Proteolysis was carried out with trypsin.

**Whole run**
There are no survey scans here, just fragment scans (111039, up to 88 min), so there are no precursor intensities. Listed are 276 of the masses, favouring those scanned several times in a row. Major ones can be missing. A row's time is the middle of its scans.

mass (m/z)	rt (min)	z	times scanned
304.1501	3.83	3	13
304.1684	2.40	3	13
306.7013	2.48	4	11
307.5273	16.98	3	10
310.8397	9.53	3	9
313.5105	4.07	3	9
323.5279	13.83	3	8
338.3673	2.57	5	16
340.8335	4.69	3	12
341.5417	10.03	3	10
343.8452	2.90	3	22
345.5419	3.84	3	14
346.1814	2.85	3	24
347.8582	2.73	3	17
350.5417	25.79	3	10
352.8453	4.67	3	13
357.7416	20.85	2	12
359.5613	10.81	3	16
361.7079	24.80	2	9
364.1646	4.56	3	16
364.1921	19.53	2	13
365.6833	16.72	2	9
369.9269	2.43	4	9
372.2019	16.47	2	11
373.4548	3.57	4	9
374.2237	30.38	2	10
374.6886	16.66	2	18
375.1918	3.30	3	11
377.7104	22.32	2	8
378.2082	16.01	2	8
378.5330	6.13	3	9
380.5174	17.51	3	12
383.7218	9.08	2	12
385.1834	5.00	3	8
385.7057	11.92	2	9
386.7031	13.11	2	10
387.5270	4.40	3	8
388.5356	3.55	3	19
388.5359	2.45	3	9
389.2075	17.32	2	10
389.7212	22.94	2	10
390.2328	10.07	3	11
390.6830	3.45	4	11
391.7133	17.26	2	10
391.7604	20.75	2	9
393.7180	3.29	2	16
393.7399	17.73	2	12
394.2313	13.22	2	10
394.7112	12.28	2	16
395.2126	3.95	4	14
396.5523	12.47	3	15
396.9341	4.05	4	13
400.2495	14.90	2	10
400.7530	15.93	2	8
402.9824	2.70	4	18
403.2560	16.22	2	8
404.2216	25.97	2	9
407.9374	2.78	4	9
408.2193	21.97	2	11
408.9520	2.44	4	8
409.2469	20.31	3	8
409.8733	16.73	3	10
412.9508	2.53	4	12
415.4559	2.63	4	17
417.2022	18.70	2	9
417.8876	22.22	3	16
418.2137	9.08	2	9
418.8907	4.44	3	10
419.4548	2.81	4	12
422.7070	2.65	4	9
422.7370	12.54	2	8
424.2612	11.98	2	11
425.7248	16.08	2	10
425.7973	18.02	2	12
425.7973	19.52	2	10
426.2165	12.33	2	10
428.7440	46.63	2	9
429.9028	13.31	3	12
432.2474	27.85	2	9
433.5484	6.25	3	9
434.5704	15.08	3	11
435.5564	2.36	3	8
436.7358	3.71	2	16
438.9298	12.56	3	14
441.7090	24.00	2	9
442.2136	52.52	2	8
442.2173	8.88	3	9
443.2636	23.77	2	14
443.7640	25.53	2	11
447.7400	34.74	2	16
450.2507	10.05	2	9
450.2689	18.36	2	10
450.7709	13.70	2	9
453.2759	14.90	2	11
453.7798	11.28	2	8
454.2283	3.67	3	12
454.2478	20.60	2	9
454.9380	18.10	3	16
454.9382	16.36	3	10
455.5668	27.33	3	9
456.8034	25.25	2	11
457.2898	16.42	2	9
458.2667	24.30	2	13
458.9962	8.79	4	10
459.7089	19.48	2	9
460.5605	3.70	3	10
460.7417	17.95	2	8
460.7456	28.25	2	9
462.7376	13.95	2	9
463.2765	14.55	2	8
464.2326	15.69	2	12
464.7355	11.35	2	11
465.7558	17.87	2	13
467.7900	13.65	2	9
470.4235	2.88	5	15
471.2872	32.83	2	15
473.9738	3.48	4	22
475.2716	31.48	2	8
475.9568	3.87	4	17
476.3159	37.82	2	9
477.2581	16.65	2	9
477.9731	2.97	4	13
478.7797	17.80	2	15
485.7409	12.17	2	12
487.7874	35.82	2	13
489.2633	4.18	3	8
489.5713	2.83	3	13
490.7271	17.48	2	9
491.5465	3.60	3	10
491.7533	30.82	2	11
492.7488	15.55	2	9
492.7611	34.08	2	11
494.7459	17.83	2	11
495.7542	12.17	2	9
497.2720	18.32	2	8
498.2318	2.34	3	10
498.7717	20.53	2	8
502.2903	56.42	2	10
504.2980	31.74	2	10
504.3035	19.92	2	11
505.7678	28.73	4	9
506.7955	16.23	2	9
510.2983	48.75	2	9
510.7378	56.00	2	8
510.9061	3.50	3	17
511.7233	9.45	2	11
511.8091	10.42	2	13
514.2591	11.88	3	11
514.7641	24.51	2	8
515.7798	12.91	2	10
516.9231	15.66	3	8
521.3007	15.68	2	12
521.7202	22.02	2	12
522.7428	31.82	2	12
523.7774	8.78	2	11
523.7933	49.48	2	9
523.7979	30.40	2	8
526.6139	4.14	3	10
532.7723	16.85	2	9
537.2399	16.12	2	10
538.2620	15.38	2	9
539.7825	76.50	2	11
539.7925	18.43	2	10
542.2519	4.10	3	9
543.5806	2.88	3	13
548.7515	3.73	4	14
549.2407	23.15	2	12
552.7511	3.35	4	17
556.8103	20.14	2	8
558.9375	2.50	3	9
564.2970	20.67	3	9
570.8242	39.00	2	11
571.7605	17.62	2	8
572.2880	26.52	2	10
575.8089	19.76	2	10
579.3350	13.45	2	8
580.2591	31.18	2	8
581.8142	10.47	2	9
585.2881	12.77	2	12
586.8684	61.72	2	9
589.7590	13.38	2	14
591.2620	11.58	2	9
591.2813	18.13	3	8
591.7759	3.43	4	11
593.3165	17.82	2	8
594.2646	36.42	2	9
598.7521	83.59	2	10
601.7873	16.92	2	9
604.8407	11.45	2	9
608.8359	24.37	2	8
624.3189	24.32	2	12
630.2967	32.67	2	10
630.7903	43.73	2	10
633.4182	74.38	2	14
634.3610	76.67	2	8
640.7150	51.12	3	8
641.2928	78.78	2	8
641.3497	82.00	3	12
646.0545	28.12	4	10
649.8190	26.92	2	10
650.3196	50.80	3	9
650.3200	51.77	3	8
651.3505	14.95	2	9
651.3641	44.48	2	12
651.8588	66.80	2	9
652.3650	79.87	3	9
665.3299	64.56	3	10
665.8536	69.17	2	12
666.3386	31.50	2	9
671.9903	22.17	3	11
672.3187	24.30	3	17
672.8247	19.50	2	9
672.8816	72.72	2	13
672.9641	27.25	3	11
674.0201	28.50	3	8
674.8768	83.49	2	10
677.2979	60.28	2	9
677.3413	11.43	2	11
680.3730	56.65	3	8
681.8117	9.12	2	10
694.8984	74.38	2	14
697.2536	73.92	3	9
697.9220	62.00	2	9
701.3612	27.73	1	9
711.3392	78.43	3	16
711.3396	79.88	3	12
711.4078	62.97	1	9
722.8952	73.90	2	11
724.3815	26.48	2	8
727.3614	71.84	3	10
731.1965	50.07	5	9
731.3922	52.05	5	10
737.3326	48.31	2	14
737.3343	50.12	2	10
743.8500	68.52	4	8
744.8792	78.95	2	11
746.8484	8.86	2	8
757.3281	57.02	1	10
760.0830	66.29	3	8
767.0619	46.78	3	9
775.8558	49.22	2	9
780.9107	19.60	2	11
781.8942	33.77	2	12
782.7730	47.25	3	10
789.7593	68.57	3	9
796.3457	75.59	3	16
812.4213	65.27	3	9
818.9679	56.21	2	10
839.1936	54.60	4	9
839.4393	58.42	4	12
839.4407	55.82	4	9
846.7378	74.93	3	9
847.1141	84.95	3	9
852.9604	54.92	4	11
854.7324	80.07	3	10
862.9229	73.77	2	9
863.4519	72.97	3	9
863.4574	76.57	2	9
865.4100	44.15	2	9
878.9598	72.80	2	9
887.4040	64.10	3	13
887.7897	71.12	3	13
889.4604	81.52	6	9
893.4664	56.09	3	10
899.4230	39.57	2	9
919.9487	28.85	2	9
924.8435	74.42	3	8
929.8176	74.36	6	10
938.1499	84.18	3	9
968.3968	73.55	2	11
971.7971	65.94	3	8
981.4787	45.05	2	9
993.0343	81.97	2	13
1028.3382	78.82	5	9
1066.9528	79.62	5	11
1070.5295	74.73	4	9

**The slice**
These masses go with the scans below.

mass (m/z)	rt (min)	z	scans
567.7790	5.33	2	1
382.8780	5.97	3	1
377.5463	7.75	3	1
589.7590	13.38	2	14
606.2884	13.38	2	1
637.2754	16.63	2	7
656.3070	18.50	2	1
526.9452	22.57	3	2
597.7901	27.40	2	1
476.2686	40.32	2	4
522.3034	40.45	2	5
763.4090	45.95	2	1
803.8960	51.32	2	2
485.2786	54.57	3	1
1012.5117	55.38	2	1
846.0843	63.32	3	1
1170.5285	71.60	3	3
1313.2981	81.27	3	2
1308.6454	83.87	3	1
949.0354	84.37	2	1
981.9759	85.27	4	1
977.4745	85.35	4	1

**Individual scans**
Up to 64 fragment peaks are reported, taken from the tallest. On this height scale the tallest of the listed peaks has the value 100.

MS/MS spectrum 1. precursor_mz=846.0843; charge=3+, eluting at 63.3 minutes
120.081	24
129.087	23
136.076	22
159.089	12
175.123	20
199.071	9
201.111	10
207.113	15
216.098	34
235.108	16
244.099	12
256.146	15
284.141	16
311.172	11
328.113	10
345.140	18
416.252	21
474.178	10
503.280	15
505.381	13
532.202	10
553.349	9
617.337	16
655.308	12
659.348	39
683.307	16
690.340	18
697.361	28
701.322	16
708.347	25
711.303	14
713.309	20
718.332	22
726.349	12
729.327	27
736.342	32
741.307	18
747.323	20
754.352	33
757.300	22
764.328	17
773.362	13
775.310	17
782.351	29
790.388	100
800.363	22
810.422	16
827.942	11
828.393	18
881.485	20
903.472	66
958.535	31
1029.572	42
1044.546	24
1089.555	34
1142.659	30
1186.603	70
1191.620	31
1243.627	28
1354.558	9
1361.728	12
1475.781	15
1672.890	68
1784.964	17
Fragment matches: y4 = 416.252, y5 = 503.280, y7 = 697.361, y9 = 881.485, y10 = 1044.546, y11 = 1191.620, y13 = 1361.728, y14 = 1475.781, y17 = 1784.964, b2 = 216.098, b3 = 345.140, b4 = 474.178, y16-NH3++ = 827.942, b2-NH3 = 199.071, b3-NH3 = 328.113, PVN internal = 311.172, imm(F) = 120.081, imm(Y) = 136.076
Candidates:
1. TNEEYDLPVNGLFYAIGHSPATK, very high, 99%

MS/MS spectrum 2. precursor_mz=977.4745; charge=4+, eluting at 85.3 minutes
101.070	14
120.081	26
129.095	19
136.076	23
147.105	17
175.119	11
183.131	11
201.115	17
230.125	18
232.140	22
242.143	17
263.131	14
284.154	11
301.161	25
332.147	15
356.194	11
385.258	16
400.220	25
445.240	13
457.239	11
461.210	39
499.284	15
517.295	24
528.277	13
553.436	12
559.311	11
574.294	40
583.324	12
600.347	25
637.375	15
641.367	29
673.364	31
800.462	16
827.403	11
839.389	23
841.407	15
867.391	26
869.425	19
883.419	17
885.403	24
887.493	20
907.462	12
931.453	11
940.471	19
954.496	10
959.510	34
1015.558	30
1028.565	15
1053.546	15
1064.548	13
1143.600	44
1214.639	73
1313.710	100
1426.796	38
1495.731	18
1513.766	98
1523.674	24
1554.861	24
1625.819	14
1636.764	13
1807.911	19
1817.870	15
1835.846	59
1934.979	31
Fragment matches: y1 = 175.119, y2 = 232.140, y5 = 461.210, y6 = 574.294, y7 = 673.364, y9 = 887.493, y11 = 1015.558, y12 = 1143.600, y16 = 1513.766, b12 = 1523.674, b13 = 1636.764, b15 = 1835.846, y11-H2O++ = 499.284, y16-H2O = 1495.731, imm(Q) = 101.070, imm(F) = 120.081, imm(Y) = 136.076
Candidates:
1. VFMEQPHYTENFIQAIMEAIPEGSQGATLVIGGDGR with an M+1 precursor, high, 85%

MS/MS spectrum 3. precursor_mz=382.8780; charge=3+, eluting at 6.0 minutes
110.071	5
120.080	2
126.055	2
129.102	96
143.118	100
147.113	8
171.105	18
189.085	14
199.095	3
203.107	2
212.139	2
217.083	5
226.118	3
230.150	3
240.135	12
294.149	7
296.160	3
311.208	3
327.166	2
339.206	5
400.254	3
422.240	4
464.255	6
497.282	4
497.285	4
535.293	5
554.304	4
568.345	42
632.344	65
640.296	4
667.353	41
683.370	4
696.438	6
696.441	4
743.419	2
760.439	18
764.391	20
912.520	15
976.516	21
Fragment matches: y1 = 147.113, y2 = 294.149, y4 = 464.255, y5 = 535.293, y6 = 632.344, y7 = 760.439, y9 = 976.516, b7 = 683.370, y1-H2O = 129.102, y4-CH4SO = 400.254, y6-CH4SO = 568.345, y7-CH4SO = 696.441, y7-NH3 = 743.419, y9-CH4SO = 912.520, b3-H2O = 240.135, a2 = 143.118, a3 = 230.150, SE-CO internal = 189.085, SE internal = 217.083, PAG internal = 226.118, PAGL internal = 339.206
Candidates:
1. GLSEKPAGLM(ox)K, very high, 99%

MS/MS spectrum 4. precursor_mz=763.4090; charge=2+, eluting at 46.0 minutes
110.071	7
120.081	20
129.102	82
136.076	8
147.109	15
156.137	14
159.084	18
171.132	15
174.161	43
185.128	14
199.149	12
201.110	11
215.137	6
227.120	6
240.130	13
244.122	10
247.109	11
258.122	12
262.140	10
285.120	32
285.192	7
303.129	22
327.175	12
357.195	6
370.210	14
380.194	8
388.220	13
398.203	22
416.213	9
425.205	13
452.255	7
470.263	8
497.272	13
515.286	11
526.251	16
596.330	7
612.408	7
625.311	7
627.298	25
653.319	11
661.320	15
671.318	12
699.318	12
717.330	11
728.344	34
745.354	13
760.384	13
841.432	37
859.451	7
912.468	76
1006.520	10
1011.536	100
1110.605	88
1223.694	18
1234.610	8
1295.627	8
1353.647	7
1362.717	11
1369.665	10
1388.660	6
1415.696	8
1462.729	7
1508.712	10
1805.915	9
Fragment matches: y2 = 262.140, y3 = 425.205, y4 = 526.251, y5 = 627.298, y6 = 728.344, y7 = 841.432, y8 = 912.468, y9 = 1011.536, y10 = 1110.605, y11 = 1223.694, b4 = 303.129, b5 = 416.213, b6 = 515.286, y1-H2O = 129.102, b4-H2O = 285.120, b5-H2O = 398.203, b6-H2O = 497.272, a5 = 388.220, AL internal = 185.128, LT internal = 215.137, imm(Y) = 136.076
Candidates:
1. ASGSIVVALTTTYDK, very high, 99%

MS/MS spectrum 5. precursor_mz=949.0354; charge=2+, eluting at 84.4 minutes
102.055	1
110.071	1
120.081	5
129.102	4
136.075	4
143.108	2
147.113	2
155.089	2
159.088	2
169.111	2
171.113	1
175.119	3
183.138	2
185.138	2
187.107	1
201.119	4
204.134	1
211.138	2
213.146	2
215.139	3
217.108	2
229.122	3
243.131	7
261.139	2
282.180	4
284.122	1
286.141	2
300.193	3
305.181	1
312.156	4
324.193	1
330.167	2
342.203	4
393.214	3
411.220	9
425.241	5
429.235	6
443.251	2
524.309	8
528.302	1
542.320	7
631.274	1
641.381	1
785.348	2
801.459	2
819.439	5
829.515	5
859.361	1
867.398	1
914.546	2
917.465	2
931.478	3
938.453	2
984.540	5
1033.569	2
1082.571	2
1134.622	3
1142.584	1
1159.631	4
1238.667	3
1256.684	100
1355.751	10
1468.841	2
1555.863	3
Fragment matches: y1 = 175.119, y7 = 829.515, y11 = 1159.631, y12 = 1256.684, y13 = 1355.751, y14 = 1468.841, y15 = 1555.863, b2 = 243.131, b3 = 342.203, b4 = 429.235, b5 = 542.320, b6 = 641.381, y12-H2O = 1238.667, b3-H2O = 324.193, b4-H2O = 411.220, b5-H2O = 524.309, a1 = 102.055, a2 = 215.139, VS internal = 187.107, LVS-H2O internal = 282.180, LVS internal = 300.193
Candidates:
1. ELVSLVPGASDLLISLDR, high, 90%

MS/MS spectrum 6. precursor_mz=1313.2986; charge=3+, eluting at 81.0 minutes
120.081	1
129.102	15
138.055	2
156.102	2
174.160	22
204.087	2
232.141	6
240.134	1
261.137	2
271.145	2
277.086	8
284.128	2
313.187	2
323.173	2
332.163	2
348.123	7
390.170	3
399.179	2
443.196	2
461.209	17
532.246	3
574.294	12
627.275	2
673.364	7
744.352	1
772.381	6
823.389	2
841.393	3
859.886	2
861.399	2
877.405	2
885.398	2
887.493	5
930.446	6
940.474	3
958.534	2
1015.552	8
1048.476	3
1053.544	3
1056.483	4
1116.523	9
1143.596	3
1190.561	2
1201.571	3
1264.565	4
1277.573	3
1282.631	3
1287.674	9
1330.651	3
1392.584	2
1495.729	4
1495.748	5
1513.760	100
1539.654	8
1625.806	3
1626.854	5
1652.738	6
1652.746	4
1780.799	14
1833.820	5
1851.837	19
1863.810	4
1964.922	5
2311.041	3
Fragment matches: y2 = 232.141, y5 = 461.209, y6 = 574.294, y7 = 673.364, y9 = 887.493, y10 = 958.534, y11 = 1015.552, y14 = 1287.674, y16 = 1513.760, y17 = 1626.854, b7 = 885.398, b7++ = 443.196, b11 = 1392.584, b12 = 1539.654, b13 = 1652.738, b14 = 1780.799, b15 = 1851.837, b16 = 1964.922, b17++ = 1056.483, y16-H2O = 1495.748, b15-H2O = 1833.820, M(ox)E internal = 277.086, IQA internal = 313.187, AIM(ox) internal = 332.163, M(ox)EA internal = 348.123, IM(ox)E internal = 390.170, imm(F) = 120.081
Candidates:
1. VFM(ox)EQPHYTENFIQAIM(ox)EAIPEGSQGATLVIGGDGR, very high, 99%

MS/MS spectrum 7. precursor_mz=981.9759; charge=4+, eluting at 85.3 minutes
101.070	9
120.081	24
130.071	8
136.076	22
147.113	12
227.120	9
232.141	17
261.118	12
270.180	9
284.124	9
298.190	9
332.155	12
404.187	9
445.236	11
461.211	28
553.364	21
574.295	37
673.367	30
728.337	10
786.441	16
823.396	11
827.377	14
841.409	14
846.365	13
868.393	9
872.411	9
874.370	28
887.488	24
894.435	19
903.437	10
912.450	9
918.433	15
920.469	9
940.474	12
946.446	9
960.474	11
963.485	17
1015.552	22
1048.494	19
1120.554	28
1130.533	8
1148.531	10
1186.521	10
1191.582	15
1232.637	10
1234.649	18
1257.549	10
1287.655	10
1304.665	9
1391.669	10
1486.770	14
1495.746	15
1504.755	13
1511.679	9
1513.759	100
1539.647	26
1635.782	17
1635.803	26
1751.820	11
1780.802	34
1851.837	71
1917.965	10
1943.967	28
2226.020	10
Fragment matches: y2 = 232.141, y4 = 404.187, y5 = 461.211, y6 = 574.295, y7 = 673.367, y8 = 786.441, y9 = 887.488, y11 = 1015.552, y14 = 1287.655, y16 = 1513.759, b12 = 1539.647, b14 = 1780.802, b15 = 1851.837, b17++ = 1048.494, b19++ = 1148.531, y16-H2O = 1495.746, VIG internal = 270.180, PEG internal = 284.124, imm(Q) = 101.070, imm(F) = 120.081, imm(Y) = 136.076
Candidates:
1. VFM(ox)EQPHYTENFIQAIMEAIPEGSQGATLVIGGDGR with an M+3 precursor, moderate, 70%
2. VFMEQP(ox)HYTENFIQAIMEAIPEGSQGATLVIGGDGR with an M+3 precursor, very low, 15%
The peaks do not settle the modification site.

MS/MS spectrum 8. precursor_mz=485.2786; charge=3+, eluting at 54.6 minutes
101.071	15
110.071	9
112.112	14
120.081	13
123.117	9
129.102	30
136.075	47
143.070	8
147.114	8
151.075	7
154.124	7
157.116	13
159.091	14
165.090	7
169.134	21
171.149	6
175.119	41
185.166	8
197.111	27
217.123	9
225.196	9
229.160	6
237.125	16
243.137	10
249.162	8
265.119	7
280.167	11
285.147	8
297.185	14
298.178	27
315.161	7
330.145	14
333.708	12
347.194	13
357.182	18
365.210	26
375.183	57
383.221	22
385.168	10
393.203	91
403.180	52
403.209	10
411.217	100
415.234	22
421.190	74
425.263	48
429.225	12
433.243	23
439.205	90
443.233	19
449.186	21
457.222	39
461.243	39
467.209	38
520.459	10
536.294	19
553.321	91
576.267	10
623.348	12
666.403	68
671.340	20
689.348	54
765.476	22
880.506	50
Fragment matches: y1 = 175.119, y3 = 425.263, y4 = 553.321, y5 = 666.403, y5++ = 333.708, y6 = 765.476, y7 = 880.506, b3 = 298.178, b4 = 461.243, b6 = 689.348, y4-NH3 = 536.294, b3-H2O = 280.167, b4-H2O = 443.233, b6-H2O = 671.340, a1 = 112.112, a2 = 169.134, a4 = 433.243, imm(Q) = 101.071, imm(H) = 110.071, imm(Y) = 136.075
Candidates:
1. (+26)-LGTYIDVLQIHR, high, 90%

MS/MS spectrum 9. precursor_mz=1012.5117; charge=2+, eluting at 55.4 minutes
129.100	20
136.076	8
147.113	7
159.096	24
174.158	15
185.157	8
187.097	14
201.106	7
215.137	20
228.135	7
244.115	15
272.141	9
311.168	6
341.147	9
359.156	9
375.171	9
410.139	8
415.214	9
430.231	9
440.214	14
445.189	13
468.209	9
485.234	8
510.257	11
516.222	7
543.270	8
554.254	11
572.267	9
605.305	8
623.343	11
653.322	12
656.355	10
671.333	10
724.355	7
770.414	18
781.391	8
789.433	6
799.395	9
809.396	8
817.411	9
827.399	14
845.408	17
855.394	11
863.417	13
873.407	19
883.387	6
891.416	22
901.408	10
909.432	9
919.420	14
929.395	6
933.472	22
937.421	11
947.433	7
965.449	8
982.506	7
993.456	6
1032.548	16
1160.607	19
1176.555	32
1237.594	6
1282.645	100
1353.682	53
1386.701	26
Fragment matches: y1 = 147.113, y3 = 415.214, y4 = 543.270, y5 = 656.355, y11 = 1282.645, y12 = 1353.682, b4 = 359.156, b6 = 572.267, b7 = 671.333, b4-H2O = 341.147, b5-H2O = 440.214, b6-H2O = 554.254, b7-H2O = 653.322, b8-H2O = 724.355
Candidates:
1. SVDGVNVAPEVDSVLQHMK, high, 90%

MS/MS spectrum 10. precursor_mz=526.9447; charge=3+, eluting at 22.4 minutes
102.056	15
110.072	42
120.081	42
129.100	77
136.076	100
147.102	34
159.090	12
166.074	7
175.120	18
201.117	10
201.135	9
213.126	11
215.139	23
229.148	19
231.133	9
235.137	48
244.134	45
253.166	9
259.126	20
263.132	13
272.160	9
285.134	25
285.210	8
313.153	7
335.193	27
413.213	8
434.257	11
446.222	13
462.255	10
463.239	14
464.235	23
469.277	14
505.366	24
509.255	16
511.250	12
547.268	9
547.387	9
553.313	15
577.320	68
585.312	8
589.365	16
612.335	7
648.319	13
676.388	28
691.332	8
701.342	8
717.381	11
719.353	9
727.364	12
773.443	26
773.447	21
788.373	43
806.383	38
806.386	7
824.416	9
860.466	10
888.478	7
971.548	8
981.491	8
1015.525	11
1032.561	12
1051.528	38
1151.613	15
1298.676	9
Fragment matches: y3 = 335.193, y4 = 464.235, y5 = 577.320, y6 = 676.388, y7 = 773.443, y8 = 860.466, y10 = 1032.561, y11++ = 585.312, b4 = 547.268, b5 = 648.319, b6 = 719.353, b7 = 806.383, y4-H2O = 446.222, y10-NH3 = 1015.525, y11-H2O = 1151.613, y12-H2O = 1298.676, b6-H2O = 701.342, b7-H2O = 788.373, FH internal = 285.134, imm(E) = 102.056, imm(H) = 110.072, imm(F) = 120.081, imm(Y) = 136.076
Candidates:
1. YVFHTASPVLETSK, very high, 99%

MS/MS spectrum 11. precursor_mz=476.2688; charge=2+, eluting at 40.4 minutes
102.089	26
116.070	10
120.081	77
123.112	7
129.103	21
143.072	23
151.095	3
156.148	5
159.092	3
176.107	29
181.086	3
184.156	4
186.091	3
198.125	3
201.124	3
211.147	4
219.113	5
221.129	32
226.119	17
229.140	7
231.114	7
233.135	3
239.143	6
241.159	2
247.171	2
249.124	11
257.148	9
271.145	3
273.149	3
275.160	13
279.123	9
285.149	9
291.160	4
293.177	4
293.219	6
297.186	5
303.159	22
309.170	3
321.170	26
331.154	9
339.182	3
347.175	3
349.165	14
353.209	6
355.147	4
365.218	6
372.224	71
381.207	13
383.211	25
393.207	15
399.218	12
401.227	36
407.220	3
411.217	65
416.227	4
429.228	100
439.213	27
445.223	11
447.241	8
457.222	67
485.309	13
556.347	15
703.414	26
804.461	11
Fragment matches: y3 = 372.224, y4 = 485.309, y5 = 556.347, y6 = 703.414, y7 = 804.461, b2 = 249.124, y1-H2O = 129.103, b2-H2O = 231.114, a2 = 221.129, imm(F) = 120.081
Candidates:
1. FTFALPQK, very high, 99%

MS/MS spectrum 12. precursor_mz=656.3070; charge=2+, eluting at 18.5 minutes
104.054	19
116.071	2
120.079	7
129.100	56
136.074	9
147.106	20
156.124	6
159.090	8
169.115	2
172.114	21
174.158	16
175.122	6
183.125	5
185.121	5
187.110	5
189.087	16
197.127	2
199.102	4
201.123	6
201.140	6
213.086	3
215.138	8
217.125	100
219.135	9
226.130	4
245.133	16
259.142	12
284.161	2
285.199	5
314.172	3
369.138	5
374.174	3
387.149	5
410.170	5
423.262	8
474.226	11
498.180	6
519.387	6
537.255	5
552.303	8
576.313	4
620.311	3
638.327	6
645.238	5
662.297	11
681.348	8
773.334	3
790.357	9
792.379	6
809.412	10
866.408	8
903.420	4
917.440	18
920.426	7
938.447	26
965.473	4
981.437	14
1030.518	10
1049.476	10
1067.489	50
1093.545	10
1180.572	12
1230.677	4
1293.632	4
Fragment matches: y3 = 423.262, y4 = 552.303, y5 = 681.348, y6 = 809.412, y7 = 938.447, y8 = 1067.489, y9 = 1180.572, b2 = 245.133, b3 = 374.174, y6-NH3 = 792.379, y7-H2O = 920.426, y8-H2O = 1049.476, EEQ-H2O internal = 369.138, EEQ internal = 387.149, imm(M) = 104.054, imm(Y) = 136.074
Candidates:
1. MLEEQEEYIK, high, 90%

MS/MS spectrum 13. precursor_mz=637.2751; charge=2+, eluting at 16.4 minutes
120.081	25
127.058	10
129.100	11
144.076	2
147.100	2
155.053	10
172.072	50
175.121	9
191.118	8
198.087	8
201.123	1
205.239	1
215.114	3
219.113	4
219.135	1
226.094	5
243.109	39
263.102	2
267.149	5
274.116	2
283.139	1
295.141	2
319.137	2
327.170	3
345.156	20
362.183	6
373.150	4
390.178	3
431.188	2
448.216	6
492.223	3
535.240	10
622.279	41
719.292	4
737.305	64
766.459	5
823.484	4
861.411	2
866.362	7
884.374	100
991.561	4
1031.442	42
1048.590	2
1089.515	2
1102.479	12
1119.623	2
Fragment matches: y1 = 175.121, y4 = 448.216, y6 = 622.279, y7 = 737.305, y8 = 884.374, y9 = 1031.442, y10 = 1102.479, b2 = 172.072, b3 = 243.109, b4 = 390.178, y4-NH3 = 431.188, y7-H2O = 719.292, y8-H2O = 866.362, b4-NH3 = 373.150, a2 = 144.076, a3 = 215.114, a4 = 362.183, AF-CO internal = 191.118, AF internal = 219.113, FD internal = 263.102, imm(F) = 120.081
Candidates:
1. GNAFFDSSSGER, very high, 99%

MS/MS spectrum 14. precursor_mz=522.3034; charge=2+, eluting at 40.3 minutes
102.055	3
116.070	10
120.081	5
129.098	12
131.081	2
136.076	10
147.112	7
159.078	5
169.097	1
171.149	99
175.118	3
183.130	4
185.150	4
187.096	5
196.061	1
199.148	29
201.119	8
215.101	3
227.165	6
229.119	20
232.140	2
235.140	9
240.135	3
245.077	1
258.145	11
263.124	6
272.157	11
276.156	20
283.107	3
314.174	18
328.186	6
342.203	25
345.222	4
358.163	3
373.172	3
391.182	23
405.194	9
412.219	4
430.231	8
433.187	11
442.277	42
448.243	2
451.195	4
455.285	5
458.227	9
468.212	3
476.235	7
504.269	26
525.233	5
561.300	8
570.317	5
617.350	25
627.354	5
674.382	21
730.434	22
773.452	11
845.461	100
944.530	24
Fragment matches: y1 = 147.112, y2 = 276.156, y3 = 391.182, y4 = 504.269, y5 = 617.350, y6 = 730.434, y7 = 845.461, y8 = 944.530, b3 = 314.174, y2-H2O = 258.145, y3-H2O = 373.172, a2 = 171.149, VD internal = 215.101, DL internal = 229.119, DE internal = 245.077, VDL internal = 328.186, DLL internal = 342.203, LDE internal = 358.163, DLLL internal = 455.285, imm(E) = 102.055
Candidates:
1. VVDLLLDEK, very high, 99%

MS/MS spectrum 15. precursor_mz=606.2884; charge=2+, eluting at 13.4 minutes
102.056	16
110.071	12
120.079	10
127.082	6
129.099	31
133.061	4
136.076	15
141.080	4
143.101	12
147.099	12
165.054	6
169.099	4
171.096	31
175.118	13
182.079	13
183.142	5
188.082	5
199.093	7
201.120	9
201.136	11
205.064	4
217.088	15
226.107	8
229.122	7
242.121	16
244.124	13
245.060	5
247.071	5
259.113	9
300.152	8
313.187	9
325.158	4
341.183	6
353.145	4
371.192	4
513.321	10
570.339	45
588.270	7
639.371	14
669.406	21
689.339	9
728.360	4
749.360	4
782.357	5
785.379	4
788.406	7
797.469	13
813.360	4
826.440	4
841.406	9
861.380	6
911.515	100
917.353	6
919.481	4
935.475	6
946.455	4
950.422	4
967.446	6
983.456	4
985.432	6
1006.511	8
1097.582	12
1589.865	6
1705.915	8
Fragment matches: y1 = 175.118, y5 = 689.339, y6 = 788.406, y7 = 935.475, y8 = 1006.511, b2 = 205.064, imm(E) = 102.056, imm(H) = 110.071, imm(F) = 120.079
Candidates:
1. GM(ox)AFVTFHER with an M+1 precursor, moderate, 80%

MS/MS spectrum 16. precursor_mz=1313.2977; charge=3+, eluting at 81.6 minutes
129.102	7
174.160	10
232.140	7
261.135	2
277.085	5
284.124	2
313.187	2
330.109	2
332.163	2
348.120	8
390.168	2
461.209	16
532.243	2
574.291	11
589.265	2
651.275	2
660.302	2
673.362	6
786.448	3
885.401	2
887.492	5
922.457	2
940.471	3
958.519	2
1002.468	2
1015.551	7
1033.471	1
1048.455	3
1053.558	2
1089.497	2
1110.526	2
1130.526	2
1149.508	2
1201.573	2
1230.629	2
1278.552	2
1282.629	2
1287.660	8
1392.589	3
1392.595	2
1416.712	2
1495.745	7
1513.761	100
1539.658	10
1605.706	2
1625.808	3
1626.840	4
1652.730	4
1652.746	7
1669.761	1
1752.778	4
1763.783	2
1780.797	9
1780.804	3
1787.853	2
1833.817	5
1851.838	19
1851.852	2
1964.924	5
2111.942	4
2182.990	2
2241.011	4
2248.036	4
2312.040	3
Same precursor as scan 6. Shared peaks include that scan's y6, y7, y9, y10, y11, y14, y16 and y17.
Fragment matches: y2 = 232.140, y5 = 461.209, y6 = 574.291, y7 = 673.362, y8 = 786.448, y9 = 887.492, y10 = 958.519, y11 = 1015.551, y13 = 1230.629, y14 = 1287.660, y15 = 1416.712, y16 = 1513.761, y17 = 1626.840, b5 = 651.275, b7 = 885.401, b8 = 1048.455, b9 = 1149.508, b10 = 1278.552, b11 = 1392.589, b12 = 1539.658, b13 = 1652.746, b14 = 1780.797, b15 = 1851.838, b16 = 1964.924, b17 = 2111.942, b18 = 2241.011, b19 = 2312.040, y16-H2O = 1495.745, b14-NH3 = 1763.783, b15-H2O = 1833.817, b19-CH4SO = 2248.036, b33-NH3++ = 1787.853, M(ox)E internal = 277.085, PEG internal = 284.124, IQA internal = 313.187, M(ox)EA-H2O internal = 330.109, AIM(ox) internal = 332.163, M(ox)EA internal = 348.120, IM(ox)E internal = 390.168
Candidates:
1. VFM(ox)EQPHYTENFIQAIM(ox)EAIPEGSQGATLVIGGDGR, very high, 99%

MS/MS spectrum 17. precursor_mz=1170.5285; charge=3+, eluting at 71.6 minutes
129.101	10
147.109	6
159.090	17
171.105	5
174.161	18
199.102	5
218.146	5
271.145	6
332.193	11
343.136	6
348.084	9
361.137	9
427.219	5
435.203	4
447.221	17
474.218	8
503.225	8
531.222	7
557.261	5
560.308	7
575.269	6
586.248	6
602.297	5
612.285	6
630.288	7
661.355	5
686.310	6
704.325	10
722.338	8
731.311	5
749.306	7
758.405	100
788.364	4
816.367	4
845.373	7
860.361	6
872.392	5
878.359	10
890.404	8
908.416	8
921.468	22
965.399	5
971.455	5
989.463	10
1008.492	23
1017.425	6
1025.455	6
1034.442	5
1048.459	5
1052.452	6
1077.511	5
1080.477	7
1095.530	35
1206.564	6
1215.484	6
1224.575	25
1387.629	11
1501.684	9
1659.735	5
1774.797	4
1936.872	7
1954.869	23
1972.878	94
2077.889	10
Fragment matches: no ion series assigned
Candidates: unassigned

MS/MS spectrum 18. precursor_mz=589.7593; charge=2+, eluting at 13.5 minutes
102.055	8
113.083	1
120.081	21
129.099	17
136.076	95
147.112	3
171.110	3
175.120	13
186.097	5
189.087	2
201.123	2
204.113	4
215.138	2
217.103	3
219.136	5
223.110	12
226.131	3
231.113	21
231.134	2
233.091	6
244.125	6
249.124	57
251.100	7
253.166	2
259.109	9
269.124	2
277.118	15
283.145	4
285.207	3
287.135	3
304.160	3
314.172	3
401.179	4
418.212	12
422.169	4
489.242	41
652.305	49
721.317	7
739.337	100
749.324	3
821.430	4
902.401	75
Fragment matches: y1 = 175.120, y2 = 304.160, y4 = 489.242, y5 = 652.305, y6 = 739.337, y7 = 902.401, b2 = 277.118, y2-NH3 = 287.135, y3-NH3 = 401.179, b2-H2O = 259.109, b3-H2O = 422.169, a1 = 102.055, a2 = 249.124, imm(F) = 120.081, imm(Y) = 136.076
Candidates:
1. EFYSYANER, very high, 99%

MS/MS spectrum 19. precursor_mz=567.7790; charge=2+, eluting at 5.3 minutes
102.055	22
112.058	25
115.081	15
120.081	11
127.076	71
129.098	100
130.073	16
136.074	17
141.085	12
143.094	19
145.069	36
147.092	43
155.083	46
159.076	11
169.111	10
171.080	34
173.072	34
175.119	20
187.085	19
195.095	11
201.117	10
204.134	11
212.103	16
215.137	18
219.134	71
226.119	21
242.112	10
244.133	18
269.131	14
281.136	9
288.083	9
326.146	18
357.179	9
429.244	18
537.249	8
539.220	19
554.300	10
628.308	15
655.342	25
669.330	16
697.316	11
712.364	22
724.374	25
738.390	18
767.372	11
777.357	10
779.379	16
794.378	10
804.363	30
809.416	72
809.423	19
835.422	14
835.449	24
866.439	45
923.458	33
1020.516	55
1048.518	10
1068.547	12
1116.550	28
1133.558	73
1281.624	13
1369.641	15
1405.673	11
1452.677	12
Fragment matches: y2 = 204.134, y5 = 429.244, y7 = 655.342, y8 = 712.364, y9 = 809.416, y10 = 866.439, y11 = 923.458, y12 = 1020.516, b3 = 212.103, b5 = 326.146, GPA internal = 226.119
Candidates:
1. GGPGGPGPQ(deam)GPAGK, very high, 98%

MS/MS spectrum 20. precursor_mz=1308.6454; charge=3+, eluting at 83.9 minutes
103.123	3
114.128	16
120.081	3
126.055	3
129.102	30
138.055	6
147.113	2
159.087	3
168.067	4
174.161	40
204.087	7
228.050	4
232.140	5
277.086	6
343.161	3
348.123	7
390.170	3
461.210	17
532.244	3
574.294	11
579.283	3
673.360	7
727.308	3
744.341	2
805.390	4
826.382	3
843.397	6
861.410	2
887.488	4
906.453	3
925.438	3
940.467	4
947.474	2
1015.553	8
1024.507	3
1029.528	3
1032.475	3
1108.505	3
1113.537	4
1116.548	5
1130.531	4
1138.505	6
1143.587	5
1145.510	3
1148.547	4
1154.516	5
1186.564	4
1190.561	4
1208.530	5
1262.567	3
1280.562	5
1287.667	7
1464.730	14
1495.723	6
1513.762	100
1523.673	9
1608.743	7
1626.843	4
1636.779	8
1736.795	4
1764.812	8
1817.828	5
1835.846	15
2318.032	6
Fragment matches: y2 = 232.140, y5 = 461.210, y6 = 574.294, y7 = 673.360, y9 = 887.488, y11 = 1015.553, y14 = 1287.667, y16 = 1513.762, y17 = 1626.843, y23++ = 1143.587, b8 = 1032.475, b10 = 1262.567, b12 = 1523.673, b14 = 1764.812, b15 = 1835.846, b15-H2O = 1817.828, M(ox)E internal = 277.086, IGGD internal = 343.161, M(ox)EA internal = 348.123, IM(ox)E internal = 390.170, imm(F) = 120.081
Candidates:
1. VFMEQPHYTENFIQAIM(ox)EAIPEGSQGATLVIGGDGR with an M+2 precursor, high, 90%

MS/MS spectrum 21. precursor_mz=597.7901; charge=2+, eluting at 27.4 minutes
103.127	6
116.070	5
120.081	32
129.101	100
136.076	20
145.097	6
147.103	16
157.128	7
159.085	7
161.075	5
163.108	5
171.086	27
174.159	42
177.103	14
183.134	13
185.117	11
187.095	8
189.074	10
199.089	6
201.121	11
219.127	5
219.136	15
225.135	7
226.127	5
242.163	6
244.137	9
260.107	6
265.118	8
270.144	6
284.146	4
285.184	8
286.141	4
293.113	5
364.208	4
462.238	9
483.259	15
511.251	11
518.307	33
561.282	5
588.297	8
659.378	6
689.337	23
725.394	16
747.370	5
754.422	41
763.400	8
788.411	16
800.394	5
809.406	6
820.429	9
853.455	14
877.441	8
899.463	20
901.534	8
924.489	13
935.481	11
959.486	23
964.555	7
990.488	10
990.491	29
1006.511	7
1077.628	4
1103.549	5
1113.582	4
Fragment matches: y4 = 588.297, y5 = 689.337, y6 = 788.411, y7 = 935.481, y8 = 1006.511, b2 = 189.074, b3 = 260.107, a2 = 161.075, imm(F) = 120.081
Candidates:
1. GMAFVTFHER, high, 90%

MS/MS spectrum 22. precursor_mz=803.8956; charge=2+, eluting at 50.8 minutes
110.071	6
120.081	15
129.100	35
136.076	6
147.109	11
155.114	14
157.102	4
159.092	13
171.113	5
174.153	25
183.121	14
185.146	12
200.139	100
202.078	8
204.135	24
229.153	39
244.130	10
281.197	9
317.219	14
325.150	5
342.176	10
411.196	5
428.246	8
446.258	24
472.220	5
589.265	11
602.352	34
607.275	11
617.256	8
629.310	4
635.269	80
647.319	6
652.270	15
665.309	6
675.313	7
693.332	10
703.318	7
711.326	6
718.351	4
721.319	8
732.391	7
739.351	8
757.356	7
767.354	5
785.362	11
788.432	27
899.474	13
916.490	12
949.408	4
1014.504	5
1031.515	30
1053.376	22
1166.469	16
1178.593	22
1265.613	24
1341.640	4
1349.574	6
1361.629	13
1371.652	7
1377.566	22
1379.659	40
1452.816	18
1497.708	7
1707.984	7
Fragment matches: y2 = 204.135, y3 = 317.219, y4 = 446.258, y6 = 602.352, y7 = 788.432, y8 = 916.490, y9 = 1031.515, y10 = 1178.593, y11 = 1265.613, y12 = 1379.659, b3 = 342.176, b3-NH3 = 325.150, b4-H2O = 411.196, a2 = 200.139, LG internal = 171.113, WGVE internal = 472.220, imm(F) = 120.081, imm(W) = 159.092
Candidates:
1. NINSFDQWGVELGK, very high, 99%

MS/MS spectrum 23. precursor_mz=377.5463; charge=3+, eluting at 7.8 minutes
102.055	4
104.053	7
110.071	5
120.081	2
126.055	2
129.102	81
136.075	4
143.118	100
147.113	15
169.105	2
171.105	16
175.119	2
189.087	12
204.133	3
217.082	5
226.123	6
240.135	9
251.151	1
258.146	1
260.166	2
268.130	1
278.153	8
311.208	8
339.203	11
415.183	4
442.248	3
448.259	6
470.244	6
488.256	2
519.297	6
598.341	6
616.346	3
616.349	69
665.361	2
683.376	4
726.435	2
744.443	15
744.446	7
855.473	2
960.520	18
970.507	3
Relative to scan 3, the neutral mass is about 16.00 Da lighter. Recurring here: scan 3's b7 and y1. Moved by the same mass: scan 3's y2 to 278.153, y4 to 448.259, y5 to 519.297, y6 to 616.349, y7 to 744.443.
Fragment matches: y1 = 147.113, y2 = 278.153, y4 = 448.259, y5 = 519.297, y6 = 616.349, y7 = 744.443, y9 = 960.520, b3 = 258.146, b7 = 683.376, y1-H2O = 129.102, y8-H2O = 855.473, b3-H2O = 240.135, b7-H2O = 665.361, a2 = 143.118, SE-CO internal = 189.087, SE internal = 217.082, PAGL internal = 339.203, PAGLM internal = 470.244, imm(E) = 102.055, imm(M) = 104.053
Candidates:
1. GLSEKPAGLMK, very high, 99%

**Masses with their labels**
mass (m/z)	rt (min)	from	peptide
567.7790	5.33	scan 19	GGPGGPGPQ(deam)GPAGK
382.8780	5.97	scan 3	GLSEKPAGLM(ox)K
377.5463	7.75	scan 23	GLSEKPAGLMK
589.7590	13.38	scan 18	EFYSYANER
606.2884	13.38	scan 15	GM(ox)AFVTFHER with an M+1 precursor (uncertain)
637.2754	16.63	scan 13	GNAFFDSSSGER
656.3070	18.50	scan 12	MLEEQEEYIK
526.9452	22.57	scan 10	YVFHTASPVLETSK
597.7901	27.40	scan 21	GMAFVTFHER
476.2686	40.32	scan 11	FTFALPQK
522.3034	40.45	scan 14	VVDLLLDEK
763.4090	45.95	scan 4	ASGSIVVALTTTYDK
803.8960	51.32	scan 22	NINSFDQWGVELGK
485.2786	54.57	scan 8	(+26)-LGTYIDVLQIHR
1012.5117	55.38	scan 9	SVDGVNVAPEVDSVLQHMK
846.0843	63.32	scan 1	TNEEYDLPVNGLFYAIGHSPATK
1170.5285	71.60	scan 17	unknown
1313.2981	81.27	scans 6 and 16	VFM(ox)EQPHYTENFIQAIM(ox)EAIPEGSQGATLVIGGDGR
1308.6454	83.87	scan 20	VFMEQPHYTENFIQAIM(ox)EAIPEGSQGATLVIGGDGR with an M+2 precursor
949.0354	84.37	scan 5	ELVSLVPGASDLLISLDR
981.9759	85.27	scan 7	VFM(ox)EQPHYTENFIQAIMEAIPEGSQGATLVIGGDGR with an M+3 precursor (site uncertain)
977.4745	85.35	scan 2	VFMEQPHYTENFIQAIMEAIPEGSQGATLVIGGDGR with an M+1 precursor